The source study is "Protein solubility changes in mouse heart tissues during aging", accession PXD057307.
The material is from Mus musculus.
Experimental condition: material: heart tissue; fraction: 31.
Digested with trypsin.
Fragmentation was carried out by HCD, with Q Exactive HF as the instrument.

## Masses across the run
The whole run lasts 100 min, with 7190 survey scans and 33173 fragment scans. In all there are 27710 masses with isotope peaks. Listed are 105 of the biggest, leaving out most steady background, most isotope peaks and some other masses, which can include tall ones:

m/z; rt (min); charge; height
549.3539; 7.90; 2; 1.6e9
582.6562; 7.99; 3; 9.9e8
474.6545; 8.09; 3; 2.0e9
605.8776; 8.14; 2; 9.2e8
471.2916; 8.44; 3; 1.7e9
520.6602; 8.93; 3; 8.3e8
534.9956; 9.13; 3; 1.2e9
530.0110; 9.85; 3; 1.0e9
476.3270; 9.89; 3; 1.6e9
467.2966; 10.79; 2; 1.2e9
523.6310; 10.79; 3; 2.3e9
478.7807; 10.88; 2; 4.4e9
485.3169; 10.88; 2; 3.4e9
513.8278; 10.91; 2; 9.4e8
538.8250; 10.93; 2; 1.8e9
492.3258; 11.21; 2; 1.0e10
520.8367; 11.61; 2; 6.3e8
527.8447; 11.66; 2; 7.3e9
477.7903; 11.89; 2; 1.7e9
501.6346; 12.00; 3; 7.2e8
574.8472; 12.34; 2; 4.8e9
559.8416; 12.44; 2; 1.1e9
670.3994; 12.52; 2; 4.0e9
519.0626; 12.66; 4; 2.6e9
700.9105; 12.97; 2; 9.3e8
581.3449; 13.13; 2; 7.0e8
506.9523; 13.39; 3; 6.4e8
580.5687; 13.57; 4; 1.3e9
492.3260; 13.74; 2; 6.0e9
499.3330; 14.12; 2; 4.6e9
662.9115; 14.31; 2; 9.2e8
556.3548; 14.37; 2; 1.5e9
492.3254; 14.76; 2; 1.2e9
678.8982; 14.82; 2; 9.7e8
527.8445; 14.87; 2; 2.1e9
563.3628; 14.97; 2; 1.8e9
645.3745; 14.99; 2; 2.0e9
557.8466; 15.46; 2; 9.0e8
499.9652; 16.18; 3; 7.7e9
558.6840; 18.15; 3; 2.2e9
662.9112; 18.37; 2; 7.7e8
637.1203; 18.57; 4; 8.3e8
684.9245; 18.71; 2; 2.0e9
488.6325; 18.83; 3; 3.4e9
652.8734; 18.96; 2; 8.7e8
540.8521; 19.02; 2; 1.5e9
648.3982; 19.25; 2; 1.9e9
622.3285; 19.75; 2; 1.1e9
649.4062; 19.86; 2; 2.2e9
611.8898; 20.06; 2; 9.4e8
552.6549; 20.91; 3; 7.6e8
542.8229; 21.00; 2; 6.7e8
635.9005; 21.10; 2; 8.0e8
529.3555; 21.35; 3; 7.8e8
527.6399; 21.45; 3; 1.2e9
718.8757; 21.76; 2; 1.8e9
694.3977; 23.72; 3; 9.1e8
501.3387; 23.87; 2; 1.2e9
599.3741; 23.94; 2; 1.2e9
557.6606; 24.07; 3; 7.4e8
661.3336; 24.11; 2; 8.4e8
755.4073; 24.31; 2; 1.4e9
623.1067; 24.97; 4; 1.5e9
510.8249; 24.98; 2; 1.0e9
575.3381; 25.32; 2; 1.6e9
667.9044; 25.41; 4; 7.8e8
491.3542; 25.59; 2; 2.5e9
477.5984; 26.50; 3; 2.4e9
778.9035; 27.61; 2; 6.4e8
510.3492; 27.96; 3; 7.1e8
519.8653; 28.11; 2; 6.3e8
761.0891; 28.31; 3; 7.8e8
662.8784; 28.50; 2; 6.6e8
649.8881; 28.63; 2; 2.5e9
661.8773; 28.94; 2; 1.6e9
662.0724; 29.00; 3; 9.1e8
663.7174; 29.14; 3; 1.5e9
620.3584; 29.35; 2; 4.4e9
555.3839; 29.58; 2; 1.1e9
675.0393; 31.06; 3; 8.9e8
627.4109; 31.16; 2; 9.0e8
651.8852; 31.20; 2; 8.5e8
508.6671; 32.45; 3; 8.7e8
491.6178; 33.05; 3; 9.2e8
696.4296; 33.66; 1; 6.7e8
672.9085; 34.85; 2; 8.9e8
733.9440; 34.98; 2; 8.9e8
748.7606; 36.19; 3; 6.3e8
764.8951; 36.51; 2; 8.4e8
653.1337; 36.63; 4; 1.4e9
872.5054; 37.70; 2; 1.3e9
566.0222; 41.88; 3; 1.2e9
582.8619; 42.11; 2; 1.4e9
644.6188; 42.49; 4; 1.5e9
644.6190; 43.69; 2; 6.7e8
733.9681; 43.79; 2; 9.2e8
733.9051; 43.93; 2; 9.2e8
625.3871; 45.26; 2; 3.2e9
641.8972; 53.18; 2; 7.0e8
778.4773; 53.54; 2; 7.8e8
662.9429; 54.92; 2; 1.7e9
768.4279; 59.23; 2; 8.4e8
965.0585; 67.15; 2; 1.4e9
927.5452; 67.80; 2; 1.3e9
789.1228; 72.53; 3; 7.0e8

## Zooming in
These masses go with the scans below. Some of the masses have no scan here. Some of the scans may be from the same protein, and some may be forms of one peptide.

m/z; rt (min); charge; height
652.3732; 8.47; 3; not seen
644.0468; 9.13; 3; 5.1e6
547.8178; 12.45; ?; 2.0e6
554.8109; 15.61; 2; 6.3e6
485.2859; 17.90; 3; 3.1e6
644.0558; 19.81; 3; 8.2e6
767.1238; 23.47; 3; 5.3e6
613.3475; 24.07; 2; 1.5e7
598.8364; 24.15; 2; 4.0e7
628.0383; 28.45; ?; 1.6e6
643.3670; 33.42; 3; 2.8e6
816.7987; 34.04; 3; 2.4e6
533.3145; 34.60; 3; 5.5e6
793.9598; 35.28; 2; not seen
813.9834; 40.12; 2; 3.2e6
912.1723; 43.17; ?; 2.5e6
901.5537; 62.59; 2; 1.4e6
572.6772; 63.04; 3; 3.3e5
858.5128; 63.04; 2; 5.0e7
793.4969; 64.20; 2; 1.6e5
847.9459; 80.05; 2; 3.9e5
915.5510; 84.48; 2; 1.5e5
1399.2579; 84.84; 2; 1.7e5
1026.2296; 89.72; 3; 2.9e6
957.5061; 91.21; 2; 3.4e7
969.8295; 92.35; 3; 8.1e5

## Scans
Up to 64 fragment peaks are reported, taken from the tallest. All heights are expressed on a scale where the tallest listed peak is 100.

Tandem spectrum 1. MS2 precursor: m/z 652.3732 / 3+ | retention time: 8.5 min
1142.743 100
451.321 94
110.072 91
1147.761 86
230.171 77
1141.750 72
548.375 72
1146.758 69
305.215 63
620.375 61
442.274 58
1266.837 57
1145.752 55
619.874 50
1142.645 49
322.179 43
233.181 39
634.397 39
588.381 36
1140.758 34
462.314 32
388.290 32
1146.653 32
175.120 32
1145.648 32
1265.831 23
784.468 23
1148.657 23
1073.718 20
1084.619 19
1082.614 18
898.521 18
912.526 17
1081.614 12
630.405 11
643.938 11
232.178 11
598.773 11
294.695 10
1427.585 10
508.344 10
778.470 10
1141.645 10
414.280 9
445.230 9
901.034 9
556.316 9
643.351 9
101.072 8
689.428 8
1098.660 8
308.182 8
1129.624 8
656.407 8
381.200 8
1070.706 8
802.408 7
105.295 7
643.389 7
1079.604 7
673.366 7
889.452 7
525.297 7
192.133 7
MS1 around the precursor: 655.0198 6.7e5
Interpreted peaks: y(1) (451.321) | y(2) (548.375) | y(4) (778.470) | b(1) (442.274) | b(3) (656.407) | b(4) (784.468) | b(5) (912.526) | b(6)^2 (525.297) | a(1) (414.280) | immonium Q (101.072) | immonium H (110.072) | cleaved tag (305.215)
ID: (+304.21)-HTLQQHQETPK(+304.21)
Match confidence: high, 99%
From: FMR1-interacting protein NUFIP2 (Nufip2, Q5F2E7)

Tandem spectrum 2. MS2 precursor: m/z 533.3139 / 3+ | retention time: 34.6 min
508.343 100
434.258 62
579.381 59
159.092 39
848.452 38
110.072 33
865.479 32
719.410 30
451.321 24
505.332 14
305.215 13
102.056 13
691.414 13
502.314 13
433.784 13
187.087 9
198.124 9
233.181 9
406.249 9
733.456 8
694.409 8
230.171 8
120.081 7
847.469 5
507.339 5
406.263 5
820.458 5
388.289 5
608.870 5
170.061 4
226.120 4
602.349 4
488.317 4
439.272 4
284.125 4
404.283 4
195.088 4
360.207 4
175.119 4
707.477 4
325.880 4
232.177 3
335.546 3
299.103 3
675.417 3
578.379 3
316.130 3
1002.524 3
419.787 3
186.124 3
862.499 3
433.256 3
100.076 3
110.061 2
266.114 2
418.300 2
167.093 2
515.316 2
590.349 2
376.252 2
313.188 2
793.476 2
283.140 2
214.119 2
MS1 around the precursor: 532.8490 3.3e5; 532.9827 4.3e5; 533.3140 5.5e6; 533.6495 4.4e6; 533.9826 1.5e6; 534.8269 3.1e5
Interpreted peaks: nothing assigned
ID: unassigned

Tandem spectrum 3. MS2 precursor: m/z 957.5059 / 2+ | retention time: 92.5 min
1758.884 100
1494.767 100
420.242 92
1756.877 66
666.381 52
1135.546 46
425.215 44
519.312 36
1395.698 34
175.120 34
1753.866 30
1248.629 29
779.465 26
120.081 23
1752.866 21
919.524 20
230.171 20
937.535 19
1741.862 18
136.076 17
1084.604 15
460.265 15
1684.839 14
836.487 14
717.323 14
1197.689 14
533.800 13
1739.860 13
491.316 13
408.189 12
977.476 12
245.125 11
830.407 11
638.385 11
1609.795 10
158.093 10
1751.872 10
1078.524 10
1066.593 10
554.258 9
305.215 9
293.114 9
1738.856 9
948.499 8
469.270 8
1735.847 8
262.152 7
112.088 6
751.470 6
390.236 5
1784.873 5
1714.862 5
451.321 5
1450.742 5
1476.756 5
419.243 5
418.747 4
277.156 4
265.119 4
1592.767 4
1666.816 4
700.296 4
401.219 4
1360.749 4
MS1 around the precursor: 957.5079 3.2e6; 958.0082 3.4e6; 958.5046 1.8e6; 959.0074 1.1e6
Interpreted peaks: y(1) (175.120) | y(2) (262.152) | y(3) (425.215) | y(4) (554.258) | y(5) (717.323) | y(6) (830.407) | y(7) (977.476) | y(8) (1078.524) | y(9) (1135.546) | y(10) (1248.629) | y(11) (1395.698) | y(12) (1494.767) | b(1) (420.242) | b(2) (519.312) | b(3) (666.381) | b(4) (779.465) | b(5) (836.487) | b(6) (937.535) | b(7) (1084.604) | b(8) (1197.689) | b(9) (1360.749) | y(1)-NH3 (158.093) | y(2)-NH3 (245.125) | y(3)-NH3 (408.189) | y(5)-NH3 (700.296) | y(12)-H2O (1476.756) | b(6)-H2O (919.524) | b(7)-H2O (1066.593) | a(2) (491.316) | a(3) (638.385) | a(4) (751.470) | parent-H2O^2 (948.499) | YE-CO internal (265.119) | LY internal (277.156) | YE internal (293.114) | immonium R-NH3 (112.088) | immonium F (120.081) | immonium Y (136.076) | cleaved tag (305.215)
ID: (+304.21)-DVFLGTFLYEYSR
Match confidence: high, 99%
From: Albumin (Alb, P07724)

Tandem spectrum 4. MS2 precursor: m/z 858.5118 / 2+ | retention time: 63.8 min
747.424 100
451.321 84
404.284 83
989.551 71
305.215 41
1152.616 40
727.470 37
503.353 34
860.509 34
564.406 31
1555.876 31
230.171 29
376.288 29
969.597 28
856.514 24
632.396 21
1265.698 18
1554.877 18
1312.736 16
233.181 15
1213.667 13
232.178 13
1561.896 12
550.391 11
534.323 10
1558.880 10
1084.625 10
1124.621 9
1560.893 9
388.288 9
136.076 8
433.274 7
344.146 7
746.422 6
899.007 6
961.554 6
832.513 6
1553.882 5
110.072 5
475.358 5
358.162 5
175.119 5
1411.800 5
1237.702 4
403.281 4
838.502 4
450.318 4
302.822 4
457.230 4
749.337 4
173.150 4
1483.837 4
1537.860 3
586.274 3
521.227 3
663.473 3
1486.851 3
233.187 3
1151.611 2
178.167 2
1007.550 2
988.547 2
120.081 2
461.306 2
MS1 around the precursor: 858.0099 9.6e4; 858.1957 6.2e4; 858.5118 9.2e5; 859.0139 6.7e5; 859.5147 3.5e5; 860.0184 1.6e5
Interpreted peaks: y(1) (451.321) | y(2) (564.406) | y(3) (727.470) | y(4) (856.514) | y(5) (969.597) | y(6) (1084.625) | y(7) (1213.667) | y(8) (1312.736) | b(1) (404.284) | b(2) (503.353) | b(3) (632.396) | b(4) (747.424) | b(5) (860.509) | b(6) (989.551) | b(7) (1152.616) | b(8) (1265.698) | y(4)-H2O (838.502) | a(1) (376.288) | a(2) (475.358) | a(5) (832.513) | a(6) (961.554) | a(7) (1124.621) | a(8) (1237.702) | VED internal (344.146) | EDI internal (358.162) | VEDI internal (457.230) | DIEY internal (521.227) | immonium Y (136.076) | cleaved tag (305.215)
ID: (+304.21)-VVEDIEYLK(+304.21)
Match confidence: high, 99%
From: NADH dehydrogenase [ubiquinone] 1 alpha subcomplex subunit 10, mitochondrial (Ndufa10, Q99LC3)

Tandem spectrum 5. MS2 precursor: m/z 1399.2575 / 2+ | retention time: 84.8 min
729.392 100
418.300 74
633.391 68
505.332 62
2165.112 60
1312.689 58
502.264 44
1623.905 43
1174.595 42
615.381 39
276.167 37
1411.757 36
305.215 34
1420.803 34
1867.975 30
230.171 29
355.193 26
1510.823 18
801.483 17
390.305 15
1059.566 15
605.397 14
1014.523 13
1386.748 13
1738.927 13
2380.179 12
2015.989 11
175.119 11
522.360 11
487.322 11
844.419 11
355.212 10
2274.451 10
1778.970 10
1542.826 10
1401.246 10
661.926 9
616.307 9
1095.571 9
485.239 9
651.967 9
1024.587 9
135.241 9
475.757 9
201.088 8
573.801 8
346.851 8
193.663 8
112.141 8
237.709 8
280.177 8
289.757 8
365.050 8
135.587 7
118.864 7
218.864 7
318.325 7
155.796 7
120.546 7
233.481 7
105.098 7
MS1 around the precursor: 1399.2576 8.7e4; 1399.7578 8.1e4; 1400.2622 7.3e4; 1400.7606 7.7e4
Interpreted peaks: y(1) (175.119) | y(2) (276.167) | y(4) (502.264) | y(5) (616.307) | y(6) (729.392) | y(7) (844.419) | y(9) (1014.523) | y(12) (1312.689) | y(13) (1411.757) | y(14) (1510.823) | y(15) (1623.905) | y(16) (1738.927) | y(17) (1867.975) | y(20) (2165.112) | b(1) (418.300) | b(2) (505.332) | b(3) (633.391) | b(5) (801.483) | b(7) (1059.566) | b(8) (1174.595) | b(10) (1386.748) | b(12) (1542.826) | y(4)-NH3 (485.239) | b(2)-H2O (487.322) | b(3)-H2O (615.381) | a(1) (390.305) | a(3) (605.397) | AE internal (201.088) | cleaved tag (305.215)
ID: (+304.21)-LSQPAEEDLVVGLQGLDLNPETR
Match confidence: high, 99%
From: Protein deacetylase HDAC6 (Hdac6, Q9Z2V5)

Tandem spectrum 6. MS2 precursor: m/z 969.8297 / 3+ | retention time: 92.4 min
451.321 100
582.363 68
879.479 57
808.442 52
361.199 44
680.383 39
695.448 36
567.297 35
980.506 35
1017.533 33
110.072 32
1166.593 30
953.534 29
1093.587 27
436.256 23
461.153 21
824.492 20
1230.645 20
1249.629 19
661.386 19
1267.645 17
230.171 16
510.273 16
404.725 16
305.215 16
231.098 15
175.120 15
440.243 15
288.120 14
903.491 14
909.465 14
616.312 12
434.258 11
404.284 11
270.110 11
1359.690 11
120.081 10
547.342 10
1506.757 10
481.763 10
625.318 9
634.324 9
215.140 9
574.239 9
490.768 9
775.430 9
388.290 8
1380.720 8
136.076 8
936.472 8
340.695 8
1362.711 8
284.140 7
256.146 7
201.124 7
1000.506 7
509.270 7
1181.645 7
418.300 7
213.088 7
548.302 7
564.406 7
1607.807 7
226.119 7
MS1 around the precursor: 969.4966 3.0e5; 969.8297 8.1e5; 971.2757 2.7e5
Interpreted peaks: y(1) (175.120) | y(8) (909.465) | y(9) (980.506) | y(10) (1093.587) | y(11) (1230.645) | y(12) (1359.690) | y(13) (1506.757) | y(14) (1607.807) | b(1) (434.258) | b(2) (547.342) | b(3) (661.386) | b(4) (775.430) | b(5) (903.491) | b(6) (1017.533) | b(6)-NH3 (1000.506) | immonium H (110.072) | immonium F (120.081) | cleaved tag (305.215)
ID: (+304.21)-ELNNQNPWTFEHIATANMFGIR
Match confidence: high, 99%
From: Large ribosomal subunit protein uL16m (Mrpl16, Q99N93)
Looks chimeric with: (+304.21)-MMLQATGETITEDDIEELMK(+304.21) [z=3] - y(1) (451.321) | b(2) (567.297) | y(2) (582.363) | b(3) (680.383) | y(3) (695.448) | b(4) (808.442) | y(4) (824.492) | b(5) (879.479) | y(5) (953.534) | b(8) (1166.593) | y(7) (1181.645) | b(9) (1267.645) | b(10) (1380.720)

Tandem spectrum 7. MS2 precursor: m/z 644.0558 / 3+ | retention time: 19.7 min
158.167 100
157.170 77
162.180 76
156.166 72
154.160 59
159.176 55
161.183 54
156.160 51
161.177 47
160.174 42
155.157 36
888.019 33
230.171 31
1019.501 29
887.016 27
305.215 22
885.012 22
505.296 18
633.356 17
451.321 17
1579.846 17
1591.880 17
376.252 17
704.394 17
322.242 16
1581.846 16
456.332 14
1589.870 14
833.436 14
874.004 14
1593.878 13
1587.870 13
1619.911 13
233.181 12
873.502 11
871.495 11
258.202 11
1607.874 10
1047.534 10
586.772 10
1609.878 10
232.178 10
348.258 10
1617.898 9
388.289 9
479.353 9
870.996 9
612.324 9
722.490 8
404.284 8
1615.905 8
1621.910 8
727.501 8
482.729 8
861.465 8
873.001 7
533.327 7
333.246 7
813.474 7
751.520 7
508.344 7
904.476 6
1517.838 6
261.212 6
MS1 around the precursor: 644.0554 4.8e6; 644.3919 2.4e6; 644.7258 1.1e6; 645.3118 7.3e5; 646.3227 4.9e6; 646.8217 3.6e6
Interpreted peaks: y(1) (451.321) | b(1) (376.252) | b(2) (505.296) | b(3) (633.356) | b(6) (1047.534) | a(1) (348.258) | cleaved tag (305.215)
ID: (+304.21)-AEQEERK(+304.21)K(+304.21)
Match confidence: medium, 65%
From: EF-hand domain-containing protein D2 (Efhd2, Q9D8Y0), if the peptide is right

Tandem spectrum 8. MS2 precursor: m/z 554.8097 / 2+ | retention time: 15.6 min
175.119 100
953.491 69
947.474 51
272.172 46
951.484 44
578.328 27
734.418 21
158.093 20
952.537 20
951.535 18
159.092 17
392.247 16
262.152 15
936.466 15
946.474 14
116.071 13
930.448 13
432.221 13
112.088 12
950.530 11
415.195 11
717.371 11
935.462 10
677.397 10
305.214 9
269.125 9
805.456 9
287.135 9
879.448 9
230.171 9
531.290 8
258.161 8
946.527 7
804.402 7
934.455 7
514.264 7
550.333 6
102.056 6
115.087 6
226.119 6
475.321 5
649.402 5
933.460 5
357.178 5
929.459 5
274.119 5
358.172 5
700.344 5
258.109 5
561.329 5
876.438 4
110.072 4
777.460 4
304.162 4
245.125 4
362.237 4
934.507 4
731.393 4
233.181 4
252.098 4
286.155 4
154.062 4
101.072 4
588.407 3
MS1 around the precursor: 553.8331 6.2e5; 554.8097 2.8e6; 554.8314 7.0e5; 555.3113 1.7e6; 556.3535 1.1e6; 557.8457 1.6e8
Interpreted peaks: y(1) (175.119) | y(2) (304.162) | y(4) (432.221) | y(5) (531.290) | y(6) (717.371) | b(1) (392.247) | b(2) (578.328) | b(3) (677.397) | b(4) (734.418) | b(5) (805.456) | b(6) (934.507) | y(1)-NH3 (158.093) | y(2)-H2O (286.155) | y(2)-NH3 (287.135) | y(3)-NH3 (358.172) | y(4)-NH3 (415.195) | y(5)-NH3 (514.264) | y(6)-NH3 (700.344) | a(2) (550.333) | a(3) (649.402) | a(5) (777.460) | GAE internal (258.109) | VGAE internal (357.178) | immonium E (102.056) | immonium R-NH3 (112.088) | immonium W (159.092) | cleaved tag (305.214)
ID: (+304.21)-SWVGAER
Match confidence: high, 99%
From: UPF0696 protein C11orf68 homolog (Bles03, Q8VD62)

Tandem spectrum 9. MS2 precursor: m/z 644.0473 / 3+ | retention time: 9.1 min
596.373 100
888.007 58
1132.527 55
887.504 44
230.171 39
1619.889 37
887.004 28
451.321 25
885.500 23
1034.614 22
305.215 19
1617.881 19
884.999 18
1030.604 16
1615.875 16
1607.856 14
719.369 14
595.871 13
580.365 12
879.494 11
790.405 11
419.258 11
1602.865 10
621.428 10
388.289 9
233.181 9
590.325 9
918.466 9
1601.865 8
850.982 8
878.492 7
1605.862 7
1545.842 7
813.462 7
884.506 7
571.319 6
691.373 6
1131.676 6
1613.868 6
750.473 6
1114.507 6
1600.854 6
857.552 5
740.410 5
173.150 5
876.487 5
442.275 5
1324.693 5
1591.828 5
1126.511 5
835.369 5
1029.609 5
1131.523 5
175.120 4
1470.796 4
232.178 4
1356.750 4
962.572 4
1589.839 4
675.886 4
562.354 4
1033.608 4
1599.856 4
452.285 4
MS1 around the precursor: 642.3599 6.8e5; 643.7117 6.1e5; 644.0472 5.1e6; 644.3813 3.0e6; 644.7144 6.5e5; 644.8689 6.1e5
Interpreted peaks: y(1) (451.321) | y(2) (580.365) | b(1) (419.258) | b(3) (590.325) | b(4) (719.369) | b(5) (790.405) | b(6) (918.466) | b(7)^2 (675.886) | b(8)^2 (740.410) | y(2)-H2O (562.354) | a(4) (691.373) | cleaved tag (305.215)
ID: (+304.21)-NGNEAQK(+304.21)EK(+304.21)
Match confidence: fairly high, 90%
From: Isovaleryl-CoA dehydrogenase, mitochondrial (Ivd, Q9JHI5)

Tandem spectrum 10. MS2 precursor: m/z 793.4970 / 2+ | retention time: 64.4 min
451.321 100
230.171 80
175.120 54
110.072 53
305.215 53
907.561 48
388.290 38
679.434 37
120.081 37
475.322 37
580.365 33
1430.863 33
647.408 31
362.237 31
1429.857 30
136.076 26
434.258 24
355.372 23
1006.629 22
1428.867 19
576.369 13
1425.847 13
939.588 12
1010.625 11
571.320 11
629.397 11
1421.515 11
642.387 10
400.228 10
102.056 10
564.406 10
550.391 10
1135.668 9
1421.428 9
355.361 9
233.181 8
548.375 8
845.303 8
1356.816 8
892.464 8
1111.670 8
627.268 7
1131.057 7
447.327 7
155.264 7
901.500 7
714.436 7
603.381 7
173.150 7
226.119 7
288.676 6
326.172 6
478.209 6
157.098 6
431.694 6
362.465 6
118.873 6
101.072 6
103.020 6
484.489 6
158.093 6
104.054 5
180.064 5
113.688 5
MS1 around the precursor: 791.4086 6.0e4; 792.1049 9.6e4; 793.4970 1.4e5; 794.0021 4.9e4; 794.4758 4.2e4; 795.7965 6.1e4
Interpreted peaks: y(1) (451.321) | y(2) (580.365) | y(3) (679.434) | y(5) (939.588) | y(6) (1010.625) | y(7) (1111.670) | b(1) (362.237) | b(2) (475.322) | b(3) (576.369) | b(4) (647.408) | b(6) (907.561) | b(7) (1006.629) | b(8) (1135.668) | b(4)-H2O (629.397) | a(2) (447.327) | a(3) (548.375) | immonium E (102.056) | immonium F (120.081) | cleaved tag (305.215)
ID: (+304.21)-GITAFIVEK(+304.21)
Match confidence: high, 99%
From: Isovaleryl-CoA dehydrogenase, mitochondrial (Ivd, Q9JHI5)

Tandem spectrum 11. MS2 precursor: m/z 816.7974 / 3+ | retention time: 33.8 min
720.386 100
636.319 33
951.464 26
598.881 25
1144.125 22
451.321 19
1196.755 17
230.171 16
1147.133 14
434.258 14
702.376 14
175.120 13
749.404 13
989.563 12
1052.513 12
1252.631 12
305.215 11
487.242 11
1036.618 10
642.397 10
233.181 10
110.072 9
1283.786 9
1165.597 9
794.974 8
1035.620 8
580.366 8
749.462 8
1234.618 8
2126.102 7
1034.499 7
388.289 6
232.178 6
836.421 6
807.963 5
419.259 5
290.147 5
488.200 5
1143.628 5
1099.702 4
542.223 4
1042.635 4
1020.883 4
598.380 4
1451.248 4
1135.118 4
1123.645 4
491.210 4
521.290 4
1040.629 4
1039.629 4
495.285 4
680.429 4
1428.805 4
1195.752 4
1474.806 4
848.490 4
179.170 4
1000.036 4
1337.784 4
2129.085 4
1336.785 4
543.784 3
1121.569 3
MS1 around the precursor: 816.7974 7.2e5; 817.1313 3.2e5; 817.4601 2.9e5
Interpreted peaks: y(1) (451.321) | y(2) (580.366) | y(4) (1099.702) | y(5) (1196.755) | y(5)^2 (598.881) | y(6) (1283.786) | y(6)^2 (642.397) | y(8)^2 (749.462) | b(1) (434.258) | b(2) (521.290) | b(3) (636.319) | b(4) (749.404) | b(6) (951.464) | b(7) (1052.513) | b(8) (1165.597) | b(9) (1252.631) | b(7)-H2O (1034.499) | b(9)-H2O (1234.618) | cleaved tag (305.215)
ID: (+304.21)-ESDLSDTLSPSK(+304.21)EK(+304.21)
Match confidence: high, 99%
From: Sarcolemmal membrane-associated protein (Slmap, Q3URD3)

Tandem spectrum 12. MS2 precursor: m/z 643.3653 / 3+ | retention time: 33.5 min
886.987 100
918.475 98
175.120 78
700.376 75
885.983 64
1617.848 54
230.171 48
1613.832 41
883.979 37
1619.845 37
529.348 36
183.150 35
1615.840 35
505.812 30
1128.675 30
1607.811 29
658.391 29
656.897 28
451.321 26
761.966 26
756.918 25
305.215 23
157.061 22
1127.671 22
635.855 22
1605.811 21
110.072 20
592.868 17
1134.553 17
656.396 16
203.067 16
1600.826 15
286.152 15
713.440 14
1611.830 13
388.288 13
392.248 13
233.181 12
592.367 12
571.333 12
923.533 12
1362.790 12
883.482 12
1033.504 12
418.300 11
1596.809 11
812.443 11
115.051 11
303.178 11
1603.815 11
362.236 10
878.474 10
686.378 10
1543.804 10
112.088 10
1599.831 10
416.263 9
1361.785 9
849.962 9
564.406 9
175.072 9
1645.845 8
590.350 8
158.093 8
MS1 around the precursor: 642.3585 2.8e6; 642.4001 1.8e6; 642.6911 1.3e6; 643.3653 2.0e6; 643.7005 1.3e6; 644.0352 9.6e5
Interpreted peaks: y(1) (175.120) | y(2) (303.178) | y(3) (416.263) | y(4) (529.348) | y(5) (658.391) | y(7) (918.475) | y(8) (1033.504) | y(9) (1134.553) | b(1) (362.236) | b(4)^2 (505.812) | b(5)^2 (571.333) | b(6)^2 (635.855) | b(7)^2 (700.376) | b(8)^2 (756.918) | y(1)-NH3 (158.093) | y(2)-NH3 (286.152) | immonium R-NH3 (112.088) | cleaved tag (305.215)
ID: (+304.21)-GK(+304.21)TDMEEIIQR
Match confidence: high, 99%
From: Polyadenylate-binding protein-interacting protein 1 (Paip1, Q8VE62)

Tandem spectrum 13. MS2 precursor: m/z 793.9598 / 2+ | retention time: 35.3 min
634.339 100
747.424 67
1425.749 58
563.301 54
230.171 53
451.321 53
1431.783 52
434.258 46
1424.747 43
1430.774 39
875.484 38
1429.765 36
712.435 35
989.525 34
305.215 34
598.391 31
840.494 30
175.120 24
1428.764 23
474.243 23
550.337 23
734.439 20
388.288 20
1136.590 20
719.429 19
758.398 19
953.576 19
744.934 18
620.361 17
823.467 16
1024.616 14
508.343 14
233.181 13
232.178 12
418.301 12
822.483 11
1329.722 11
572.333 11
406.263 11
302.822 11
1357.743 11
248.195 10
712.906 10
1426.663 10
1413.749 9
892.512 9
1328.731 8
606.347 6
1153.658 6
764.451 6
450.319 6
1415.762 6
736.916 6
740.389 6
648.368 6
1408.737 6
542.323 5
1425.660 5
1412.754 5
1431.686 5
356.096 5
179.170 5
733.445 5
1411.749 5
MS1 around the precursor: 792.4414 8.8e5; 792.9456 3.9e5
Interpreted peaks: y(1) (451.321) | y(2) (598.391) | y(3) (712.435) | y(4) (840.494) | y(5) (953.576) | y(6) (1024.616) | y(7) (1153.658) | b(1) (434.258) | b(2) (563.301) | b(3) (634.339) | b(4) (747.424) | b(5) (875.484) | b(6) (989.525) | b(7) (1136.590) | y(4)-H2O (822.483) | y(4)-NH3 (823.467) | a(1) (406.263) | a(3) (606.347) | a(4) (719.429) | cleaved tag (305.215)
ID: (+304.21)-EEAIQNFK(+304.21)
Match confidence: high, 99%
From: Transcription elongation regulator 1 (Tcerg1, Q8CGF7)

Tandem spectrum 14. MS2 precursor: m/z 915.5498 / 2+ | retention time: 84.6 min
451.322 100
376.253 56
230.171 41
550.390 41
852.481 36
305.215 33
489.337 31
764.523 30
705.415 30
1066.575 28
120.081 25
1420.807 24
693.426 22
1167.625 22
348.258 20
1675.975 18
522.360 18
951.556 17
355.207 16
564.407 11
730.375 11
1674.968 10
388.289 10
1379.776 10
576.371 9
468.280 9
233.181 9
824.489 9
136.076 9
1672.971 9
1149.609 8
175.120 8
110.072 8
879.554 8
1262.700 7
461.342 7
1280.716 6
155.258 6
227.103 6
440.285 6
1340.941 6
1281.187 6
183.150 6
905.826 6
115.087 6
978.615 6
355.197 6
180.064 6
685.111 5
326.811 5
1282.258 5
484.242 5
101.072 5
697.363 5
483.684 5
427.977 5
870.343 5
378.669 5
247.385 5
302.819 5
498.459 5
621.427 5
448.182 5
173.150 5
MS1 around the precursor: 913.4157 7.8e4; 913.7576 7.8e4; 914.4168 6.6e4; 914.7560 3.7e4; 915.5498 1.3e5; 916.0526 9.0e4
Interpreted peaks: y(1) (451.322) | y(2) (550.390) | y(4) (764.523) | y(5) (879.554) | y(5)^2 (440.285) | y(6) (978.615) | b(1) (376.253) | b(2) (489.337) | b(3) (576.371) | b(4) (705.415) | b(5) (852.481) | b(6) (951.556) | b(7) (1066.575) | b(8) (1167.625) | b(9) (1280.716) | b(10) (1379.776) | b(8)-H2O (1149.609) | b(9)-H2O (1262.700) | a(1) (348.258) | a(2) (461.342) | a(5) (824.489) | immonium F (120.081) | cleaved tag (305.215)
ID: (+304.21)-ALSEFVDTLVK(+304.21)
Match confidence: high, 99%
From: [Pyruvate dehydrogenase (acetyl-transferring)] kinase isozyme 4, mitochondrial (Pdk4, O70571)

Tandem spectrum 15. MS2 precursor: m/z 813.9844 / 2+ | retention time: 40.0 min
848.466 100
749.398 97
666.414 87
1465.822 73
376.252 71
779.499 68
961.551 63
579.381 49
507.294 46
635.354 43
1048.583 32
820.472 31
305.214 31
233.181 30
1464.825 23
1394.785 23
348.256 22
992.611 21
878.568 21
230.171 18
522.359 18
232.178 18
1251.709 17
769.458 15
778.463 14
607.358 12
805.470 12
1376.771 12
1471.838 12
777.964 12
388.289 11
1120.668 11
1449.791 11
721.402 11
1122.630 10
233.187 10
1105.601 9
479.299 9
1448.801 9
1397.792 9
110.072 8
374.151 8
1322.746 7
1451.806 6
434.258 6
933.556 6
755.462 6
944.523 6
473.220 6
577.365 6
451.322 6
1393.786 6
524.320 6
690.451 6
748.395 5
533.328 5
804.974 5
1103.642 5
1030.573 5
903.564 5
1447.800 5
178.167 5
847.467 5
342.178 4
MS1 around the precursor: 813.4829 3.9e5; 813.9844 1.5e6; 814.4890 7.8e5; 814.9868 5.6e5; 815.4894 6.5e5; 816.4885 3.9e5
Interpreted peaks: y(2) (522.359) | y(3) (579.381) | y(4) (666.414) | y(5) (779.499) | y(6) (878.568) | y(7) (992.611) | y(8) (1120.668) | y(9) (1251.709) | b(1) (376.252) | b(2) (507.294) | b(3) (635.354) | b(4) (749.398) | b(5) (848.466) | b(6) (961.551) | b(7) (1048.583) | b(8) (1105.601) | b(9)^2 (769.458) | y(8)-NH3 (1103.642) | b(6)-NH3 (944.523) | b(7)-H2O (1030.573) | a(1) (348.256) | a(2) (479.299) | a(3) (607.358) | a(4) (721.402) | a(5) (820.472) | a(6) (933.556) | parent-H2O^2 (804.974) | parent-NH3^2 (805.470) | QNV internal (342.178) | MQN internal (374.151) | MQNV internal (473.220) | SGK(+304.21) internal (577.365) | LSGK(+304.21) internal (690.451) | cleaved tag (305.214)
ID: (+304.21)-AMQNVLSGK(+304.21)A
Match confidence: high, 99%
From: NADH dehydrogenase [ubiquinone] 1 alpha subcomplex subunit 2 (Ndufa2, Q9CQ75)

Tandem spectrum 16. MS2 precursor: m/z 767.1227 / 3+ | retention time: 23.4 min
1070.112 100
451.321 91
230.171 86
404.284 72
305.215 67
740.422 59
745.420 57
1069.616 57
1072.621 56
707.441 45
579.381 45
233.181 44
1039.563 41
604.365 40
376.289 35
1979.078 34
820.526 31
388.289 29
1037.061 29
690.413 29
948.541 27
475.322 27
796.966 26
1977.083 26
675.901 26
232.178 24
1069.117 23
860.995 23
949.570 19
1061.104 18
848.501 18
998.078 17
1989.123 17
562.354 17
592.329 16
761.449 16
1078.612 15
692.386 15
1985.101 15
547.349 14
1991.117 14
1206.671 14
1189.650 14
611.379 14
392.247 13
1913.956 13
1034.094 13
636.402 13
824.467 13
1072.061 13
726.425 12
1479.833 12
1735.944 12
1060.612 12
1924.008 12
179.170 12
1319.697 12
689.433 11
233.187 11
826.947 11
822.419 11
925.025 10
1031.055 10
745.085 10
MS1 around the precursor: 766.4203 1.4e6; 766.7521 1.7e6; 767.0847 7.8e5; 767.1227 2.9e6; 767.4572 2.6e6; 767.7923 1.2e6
Interpreted peaks: y(1) (451.321) | y(2) (579.381) | y(3) (707.441) | y(4) (820.526) | y(5) (949.570) | y(6) (1078.612) | y(7) (1206.671) | y(9)^2 (848.501) | y(11)^2 (948.541) | b(1) (404.284) | b(2) (475.322) | b(3) (604.365) | b(5)^2 (547.349) | b(6)^2 (611.379) | b(7)^2 (675.901) | b(8) (1479.833) | b(8)^2 (740.422) | b(9)^2 (796.966) | b(10)^2 (860.995) | b(11)^2 (925.025) | y(2)-NH3 (562.354) | y(3)-H2O (689.433) | y(3)-NH3 (690.413) | y(7)-NH3 (1189.650) | a(1) (376.289) | parent-NH3^3 (761.449) | cleaved tag (305.215)
ID: (+304.21)-VAEGK(+304.21)QEEIQQK(+304.21)
Match confidence: high, 99%
From: Sarcolemmal membrane-associated protein (Slmap, Q3URD3)

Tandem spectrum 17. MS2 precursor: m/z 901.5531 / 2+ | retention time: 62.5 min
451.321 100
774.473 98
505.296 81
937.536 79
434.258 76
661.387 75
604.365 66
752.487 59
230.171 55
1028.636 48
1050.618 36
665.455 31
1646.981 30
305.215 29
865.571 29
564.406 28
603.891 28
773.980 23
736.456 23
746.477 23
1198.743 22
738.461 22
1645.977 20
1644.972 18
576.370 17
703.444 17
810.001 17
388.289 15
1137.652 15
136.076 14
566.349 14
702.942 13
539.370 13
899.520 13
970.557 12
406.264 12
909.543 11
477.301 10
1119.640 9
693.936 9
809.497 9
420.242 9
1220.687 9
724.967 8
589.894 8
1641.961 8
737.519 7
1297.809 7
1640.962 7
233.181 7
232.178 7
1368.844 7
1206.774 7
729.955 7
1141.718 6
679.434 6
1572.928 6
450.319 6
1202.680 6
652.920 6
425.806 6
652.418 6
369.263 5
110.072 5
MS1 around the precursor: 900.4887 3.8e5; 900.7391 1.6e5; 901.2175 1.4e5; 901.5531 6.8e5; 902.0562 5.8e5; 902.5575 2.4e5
Interpreted peaks: y(1) (451.321) | y(2) (564.406) | y(3) (665.455) | y(4) (752.487) | y(5) (865.571) | y(6) (1028.636) | y(7) (1141.718) | y(8) (1198.743) | y(9) (1297.809) | y(10) (1368.844) | b(1) (434.258) | b(2) (505.296) | b(3) (604.365) | b(4) (661.387) | b(5) (774.473) | b(6) (937.536) | b(7) (1050.618) | b(8) (1137.652) | b(8)-H2O (1119.640) | b(9)-H2O (1220.687) | a(1) (406.264) | a(2) (477.301) | a(3) (576.370) | a(5) (746.477) | a(6) (909.543) | immonium Y (136.076) | cleaved tag (305.215)
ID: (+304.21)-EAVGIYISTLK(+304.21)
Match confidence: high, 99%
From: Activator of 90 kDa heat shock protein ATPase homolog 1 (Ahsa1, Q8BK64)

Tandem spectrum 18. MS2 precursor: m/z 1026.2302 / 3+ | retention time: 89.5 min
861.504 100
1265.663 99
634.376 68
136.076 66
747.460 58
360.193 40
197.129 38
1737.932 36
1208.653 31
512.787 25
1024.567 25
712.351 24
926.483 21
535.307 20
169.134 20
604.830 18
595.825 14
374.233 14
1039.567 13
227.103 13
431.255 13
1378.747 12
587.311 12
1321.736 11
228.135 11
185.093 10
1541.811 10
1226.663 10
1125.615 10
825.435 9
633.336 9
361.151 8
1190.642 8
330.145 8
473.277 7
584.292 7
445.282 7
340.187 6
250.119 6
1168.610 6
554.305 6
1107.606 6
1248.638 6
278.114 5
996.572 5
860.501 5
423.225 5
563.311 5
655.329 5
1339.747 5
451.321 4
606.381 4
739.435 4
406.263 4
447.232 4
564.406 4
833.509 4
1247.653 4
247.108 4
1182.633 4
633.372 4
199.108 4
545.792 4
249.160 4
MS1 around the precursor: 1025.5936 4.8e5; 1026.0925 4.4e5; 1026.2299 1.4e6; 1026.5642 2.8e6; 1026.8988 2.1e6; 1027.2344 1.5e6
Interpreted peaks: y(4) (447.232) | y(5) (584.292) | y(6) (655.329) | y(7) (712.351) | y(8) (825.435) | y(9) (926.483) | y(10) (1039.567) | y(11) (1168.610) | y(12) (1265.663) | y(12)^2 (633.336) | y(13) (1378.747) | y(14) (1541.811) | y(16) (1737.932) | b(1) (406.263) | b(2) (535.307) | b(3) (634.376) | b(4) (747.460) | b(5) (861.504) | b(6) (1024.567) | b(7) (1125.615) | b(8) (1226.663) | b(9) (1339.747) | y(12)-H2O (1247.653) | y(12)-NH3 (1248.638) | b(7)-H2O (1107.606) | b(8)-H2O (1208.653) | b(9)-H2O (1321.736) | a(3) (606.381) | a(5) (833.509) | a(6) (996.572) | PV-CO internal (169.134) | PV internal (197.129) | PE-CO internal (199.108) | PE internal (227.103) | LN internal (228.135) | NY-CO internal (250.119) | NY internal (278.114) | LPE internal (340.187) | PVY internal (360.193) | IPVY internal (473.277) | immonium Y (136.076)
ID: (+304.21)-TEVLNYTTIPVYLPEITIGAHQGSR
Match confidence: high, 99%
From: NADH dehydrogenase [ubiquinone] 1 alpha subcomplex subunit 10, mitochondrial (Ndufa10, Q99LC3)

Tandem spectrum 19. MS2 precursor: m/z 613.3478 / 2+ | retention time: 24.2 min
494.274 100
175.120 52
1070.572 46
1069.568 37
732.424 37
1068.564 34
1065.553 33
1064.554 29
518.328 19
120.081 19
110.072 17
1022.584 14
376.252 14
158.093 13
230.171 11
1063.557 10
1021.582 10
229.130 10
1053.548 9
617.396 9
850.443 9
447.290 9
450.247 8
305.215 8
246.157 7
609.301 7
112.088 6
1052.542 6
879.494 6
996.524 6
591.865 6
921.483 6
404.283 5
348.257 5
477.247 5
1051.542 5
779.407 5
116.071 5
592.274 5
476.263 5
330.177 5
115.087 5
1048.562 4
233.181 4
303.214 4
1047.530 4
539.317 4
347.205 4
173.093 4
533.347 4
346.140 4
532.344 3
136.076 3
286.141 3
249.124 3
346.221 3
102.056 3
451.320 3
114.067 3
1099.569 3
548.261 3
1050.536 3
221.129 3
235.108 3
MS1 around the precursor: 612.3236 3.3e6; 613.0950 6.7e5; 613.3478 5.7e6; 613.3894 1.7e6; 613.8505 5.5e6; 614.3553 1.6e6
Interpreted peaks: y(1) (175.120) | y(2) (246.157) | y(3) (347.205) | y(4) (494.274) | y(5) (609.301) | y(7) (779.407) | y(8) (850.443) | b(1) (376.252) | b(2) (447.290) | b(3) (518.328) | b(4) (617.396) | b(5) (732.424) | b(6) (879.494) | y(1)-NH3 (158.093) | y(2)-NH3 (229.130) | y(3)-NH3 (330.177) | y(4)-H2O (476.263) | y(4)-NH3 (477.247) | y(5)-NH3 (592.274) | a(1) (348.257) | TA internal (173.093) | FT-CO internal (221.129) | FT internal (249.124) | AVD internal (286.141) | immonium R-NH3 (112.088) | immonium F (120.081) | cleaved tag (305.215)
ID: (+304.21)-AAAVDFTAR
Match confidence: high, 99%
From: Ankyrin-3 (Ank3, G5E8K5)

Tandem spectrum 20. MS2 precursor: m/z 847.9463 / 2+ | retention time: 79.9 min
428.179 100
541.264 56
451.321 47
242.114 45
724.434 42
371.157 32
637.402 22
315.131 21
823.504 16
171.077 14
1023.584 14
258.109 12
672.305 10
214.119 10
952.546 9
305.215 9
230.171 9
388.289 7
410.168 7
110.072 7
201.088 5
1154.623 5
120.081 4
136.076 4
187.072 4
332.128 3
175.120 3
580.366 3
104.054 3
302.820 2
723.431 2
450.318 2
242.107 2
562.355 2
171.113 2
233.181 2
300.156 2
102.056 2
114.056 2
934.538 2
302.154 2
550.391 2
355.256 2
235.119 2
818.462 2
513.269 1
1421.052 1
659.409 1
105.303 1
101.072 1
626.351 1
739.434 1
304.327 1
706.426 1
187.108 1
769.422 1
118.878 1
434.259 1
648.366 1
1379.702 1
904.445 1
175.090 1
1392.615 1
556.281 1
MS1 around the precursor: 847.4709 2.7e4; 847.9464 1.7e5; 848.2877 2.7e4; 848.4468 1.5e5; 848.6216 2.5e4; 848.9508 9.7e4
Interpreted peaks: y(1) (451.321) | y(2) (637.402) | y(3) (724.434) | y(4) (823.504) | y(5) (952.546) | y(6) (1023.584) | y(7) (1154.623) | b(1) (114.056) | b(2) (171.077) | b(3) (242.114) | b(4) (371.157) | b(5) (428.179) | b(6) (541.264) | b(7) (672.305) | y(3)-H2O (706.426) | y(5)-H2O (934.538) | b(5)-H2O (410.168) | a(3) (214.119) | a(6) (513.269) | GL internal (171.113) | EG internal (187.072) | VS internal (187.108) | AE internal (201.088) | GAE internal (258.109) | EGL internal (300.156) | GLM internal (302.154) | GAEG internal (315.131) | MAE internal (332.128) | immonium E (102.056) | immonium M (104.054) | cleaved tag (305.215)
ID: (+42.01)-AGAEGLMAEVSWK(+304.21)
Match confidence: high, 99%
From: Phosphorylase b kinase regulatory subunit (Phkb, A0AAQ4VMQ4)

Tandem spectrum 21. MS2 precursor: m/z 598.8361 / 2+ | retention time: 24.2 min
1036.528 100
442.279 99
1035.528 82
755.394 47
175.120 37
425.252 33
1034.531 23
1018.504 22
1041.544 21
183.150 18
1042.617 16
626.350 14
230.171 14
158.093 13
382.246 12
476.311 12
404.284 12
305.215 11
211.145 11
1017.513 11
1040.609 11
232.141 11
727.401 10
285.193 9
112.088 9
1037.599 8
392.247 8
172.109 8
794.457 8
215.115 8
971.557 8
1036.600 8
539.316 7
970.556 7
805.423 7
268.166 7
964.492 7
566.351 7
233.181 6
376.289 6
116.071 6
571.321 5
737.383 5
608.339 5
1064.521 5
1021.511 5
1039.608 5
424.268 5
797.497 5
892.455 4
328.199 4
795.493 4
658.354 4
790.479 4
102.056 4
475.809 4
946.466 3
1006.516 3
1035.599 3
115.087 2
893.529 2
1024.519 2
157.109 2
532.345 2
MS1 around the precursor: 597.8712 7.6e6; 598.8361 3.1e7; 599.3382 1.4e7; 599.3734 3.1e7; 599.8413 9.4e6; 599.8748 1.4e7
Interpreted peaks: y(1) (175.120) | y(2) (232.141) | y(4) (442.279) | y(5) (571.321) | y(6) (658.354) | y(7) (805.423) | b(1) (392.247) | b(2) (539.316) | b(3) (626.350) | b(4) (755.394) | y(1)-H2O (157.109) | y(1)-NH3 (158.093) | y(2)-NH3 (215.115) | y(3)-NH3 (328.199) | y(4)-H2O (424.268) | y(4)-NH3 (425.252) | b(3)-H2O (608.339) | b(4)-H2O (737.383) | a(4) (727.401) | PLG internal (268.166) | immonium E (102.056) | immonium R-NH3 (112.088) | cleaved tag (305.215)
ID: (+304.21)-SFSEPLGR
Match confidence: high, 99%
From: Myeloid leukemia factor 1 (Mlf1, Q9QWV4)

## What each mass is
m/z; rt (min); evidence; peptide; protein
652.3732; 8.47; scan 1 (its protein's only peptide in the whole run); (+304.21)-HTLQQHQETPK(+304.21); Nufip2 (rests on one peptide)
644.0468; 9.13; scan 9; (+304.21)-NGNEAQK(+304.21)EK(+304.21); Ivd
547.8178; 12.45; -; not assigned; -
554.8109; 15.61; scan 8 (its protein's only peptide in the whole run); (+304.21)-SWVGAER; Bles03 (rests on one peptide)
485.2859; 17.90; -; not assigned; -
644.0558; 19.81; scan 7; (+304.21)-AEQEERK(+304.21)K(+304.21) (uncertain); Efhd2, if the peptide is right
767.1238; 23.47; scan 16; (+304.21)-VAEGK(+304.21)QEEIQQK(+304.21); Slmap
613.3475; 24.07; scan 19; (+304.21)-AAAVDFTAR; Ank3
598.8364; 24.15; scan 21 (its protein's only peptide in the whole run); (+304.21)-SFSEPLGR; Mlf1 (rests on one peptide)
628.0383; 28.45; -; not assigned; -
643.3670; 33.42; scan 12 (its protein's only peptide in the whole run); (+304.21)-GK(+304.21)TDMEEIIQR; Paip1 (rests on one peptide)
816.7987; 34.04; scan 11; (+304.21)-ESDLSDTLSPSK(+304.21)EK(+304.21); Slmap
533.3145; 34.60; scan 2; not assigned; -
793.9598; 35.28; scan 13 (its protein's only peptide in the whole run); (+304.21)-EEAIQNFK(+304.21); Tcerg1 (rests on one peptide)
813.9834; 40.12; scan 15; (+304.21)-AMQNVLSGK(+304.21)A; Ndufa2
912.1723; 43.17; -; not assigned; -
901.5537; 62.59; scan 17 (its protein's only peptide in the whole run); (+304.21)-EAVGIYISTLK(+304.21); Ahsa1 (rests on one peptide)
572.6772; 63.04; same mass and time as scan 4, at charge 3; (+304.21)-VVEDIEYLK(+304.21); Ndufa10
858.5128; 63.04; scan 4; (+304.21)-VVEDIEYLK(+304.21); Ndufa10
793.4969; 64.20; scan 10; (+304.21)-GITAFIVEK(+304.21); Ivd
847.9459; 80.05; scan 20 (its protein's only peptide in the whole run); (+42.01)-AGAEGLMAEVSWK(+304.21); Phkb (rests on one peptide)
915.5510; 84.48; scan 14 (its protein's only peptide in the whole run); (+304.21)-ALSEFVDTLVK(+304.21); Pdk4 (rests on one peptide)
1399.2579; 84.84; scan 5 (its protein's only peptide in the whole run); (+304.21)-LSQPAEEDLVVGLQGLDLNPETR; Hdac6 (rests on one peptide)
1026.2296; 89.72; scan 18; (+304.21)-TEVLNYTTIPVYLPEITIGAHQGSR; Ndufa10
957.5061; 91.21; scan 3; (+304.21)-DVFLGTFLYEYSR; Alb
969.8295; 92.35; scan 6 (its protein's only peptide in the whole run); (+304.21)-ELNNQNPWTFEHIATANMFGIR; Mrpl16 (rests on one peptide)

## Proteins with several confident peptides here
- Scans 4 and 18: 2 peptides of NADH dehydrogenase [ubiquinone] 1 alpha subcomplex subunit 10, mitochondrial (Ndufa10, Q99LC3). These scans cover residues 269-277 and 302-326 of its 355 residues.
- Scans 9 and 10: 2 peptides of Isovaleryl-CoA dehydrogenase, mitochondrial (Ivd, Q9JHI5). These scans cover residues 141-149 and 222-230 of its 424 residues.
- Scans 11 and 16: 2 peptides of Sarcolemmal membrane-associated protein (Slmap, Q3URD3). These scans cover residues 323-334 and 461-474 of its 845 residues.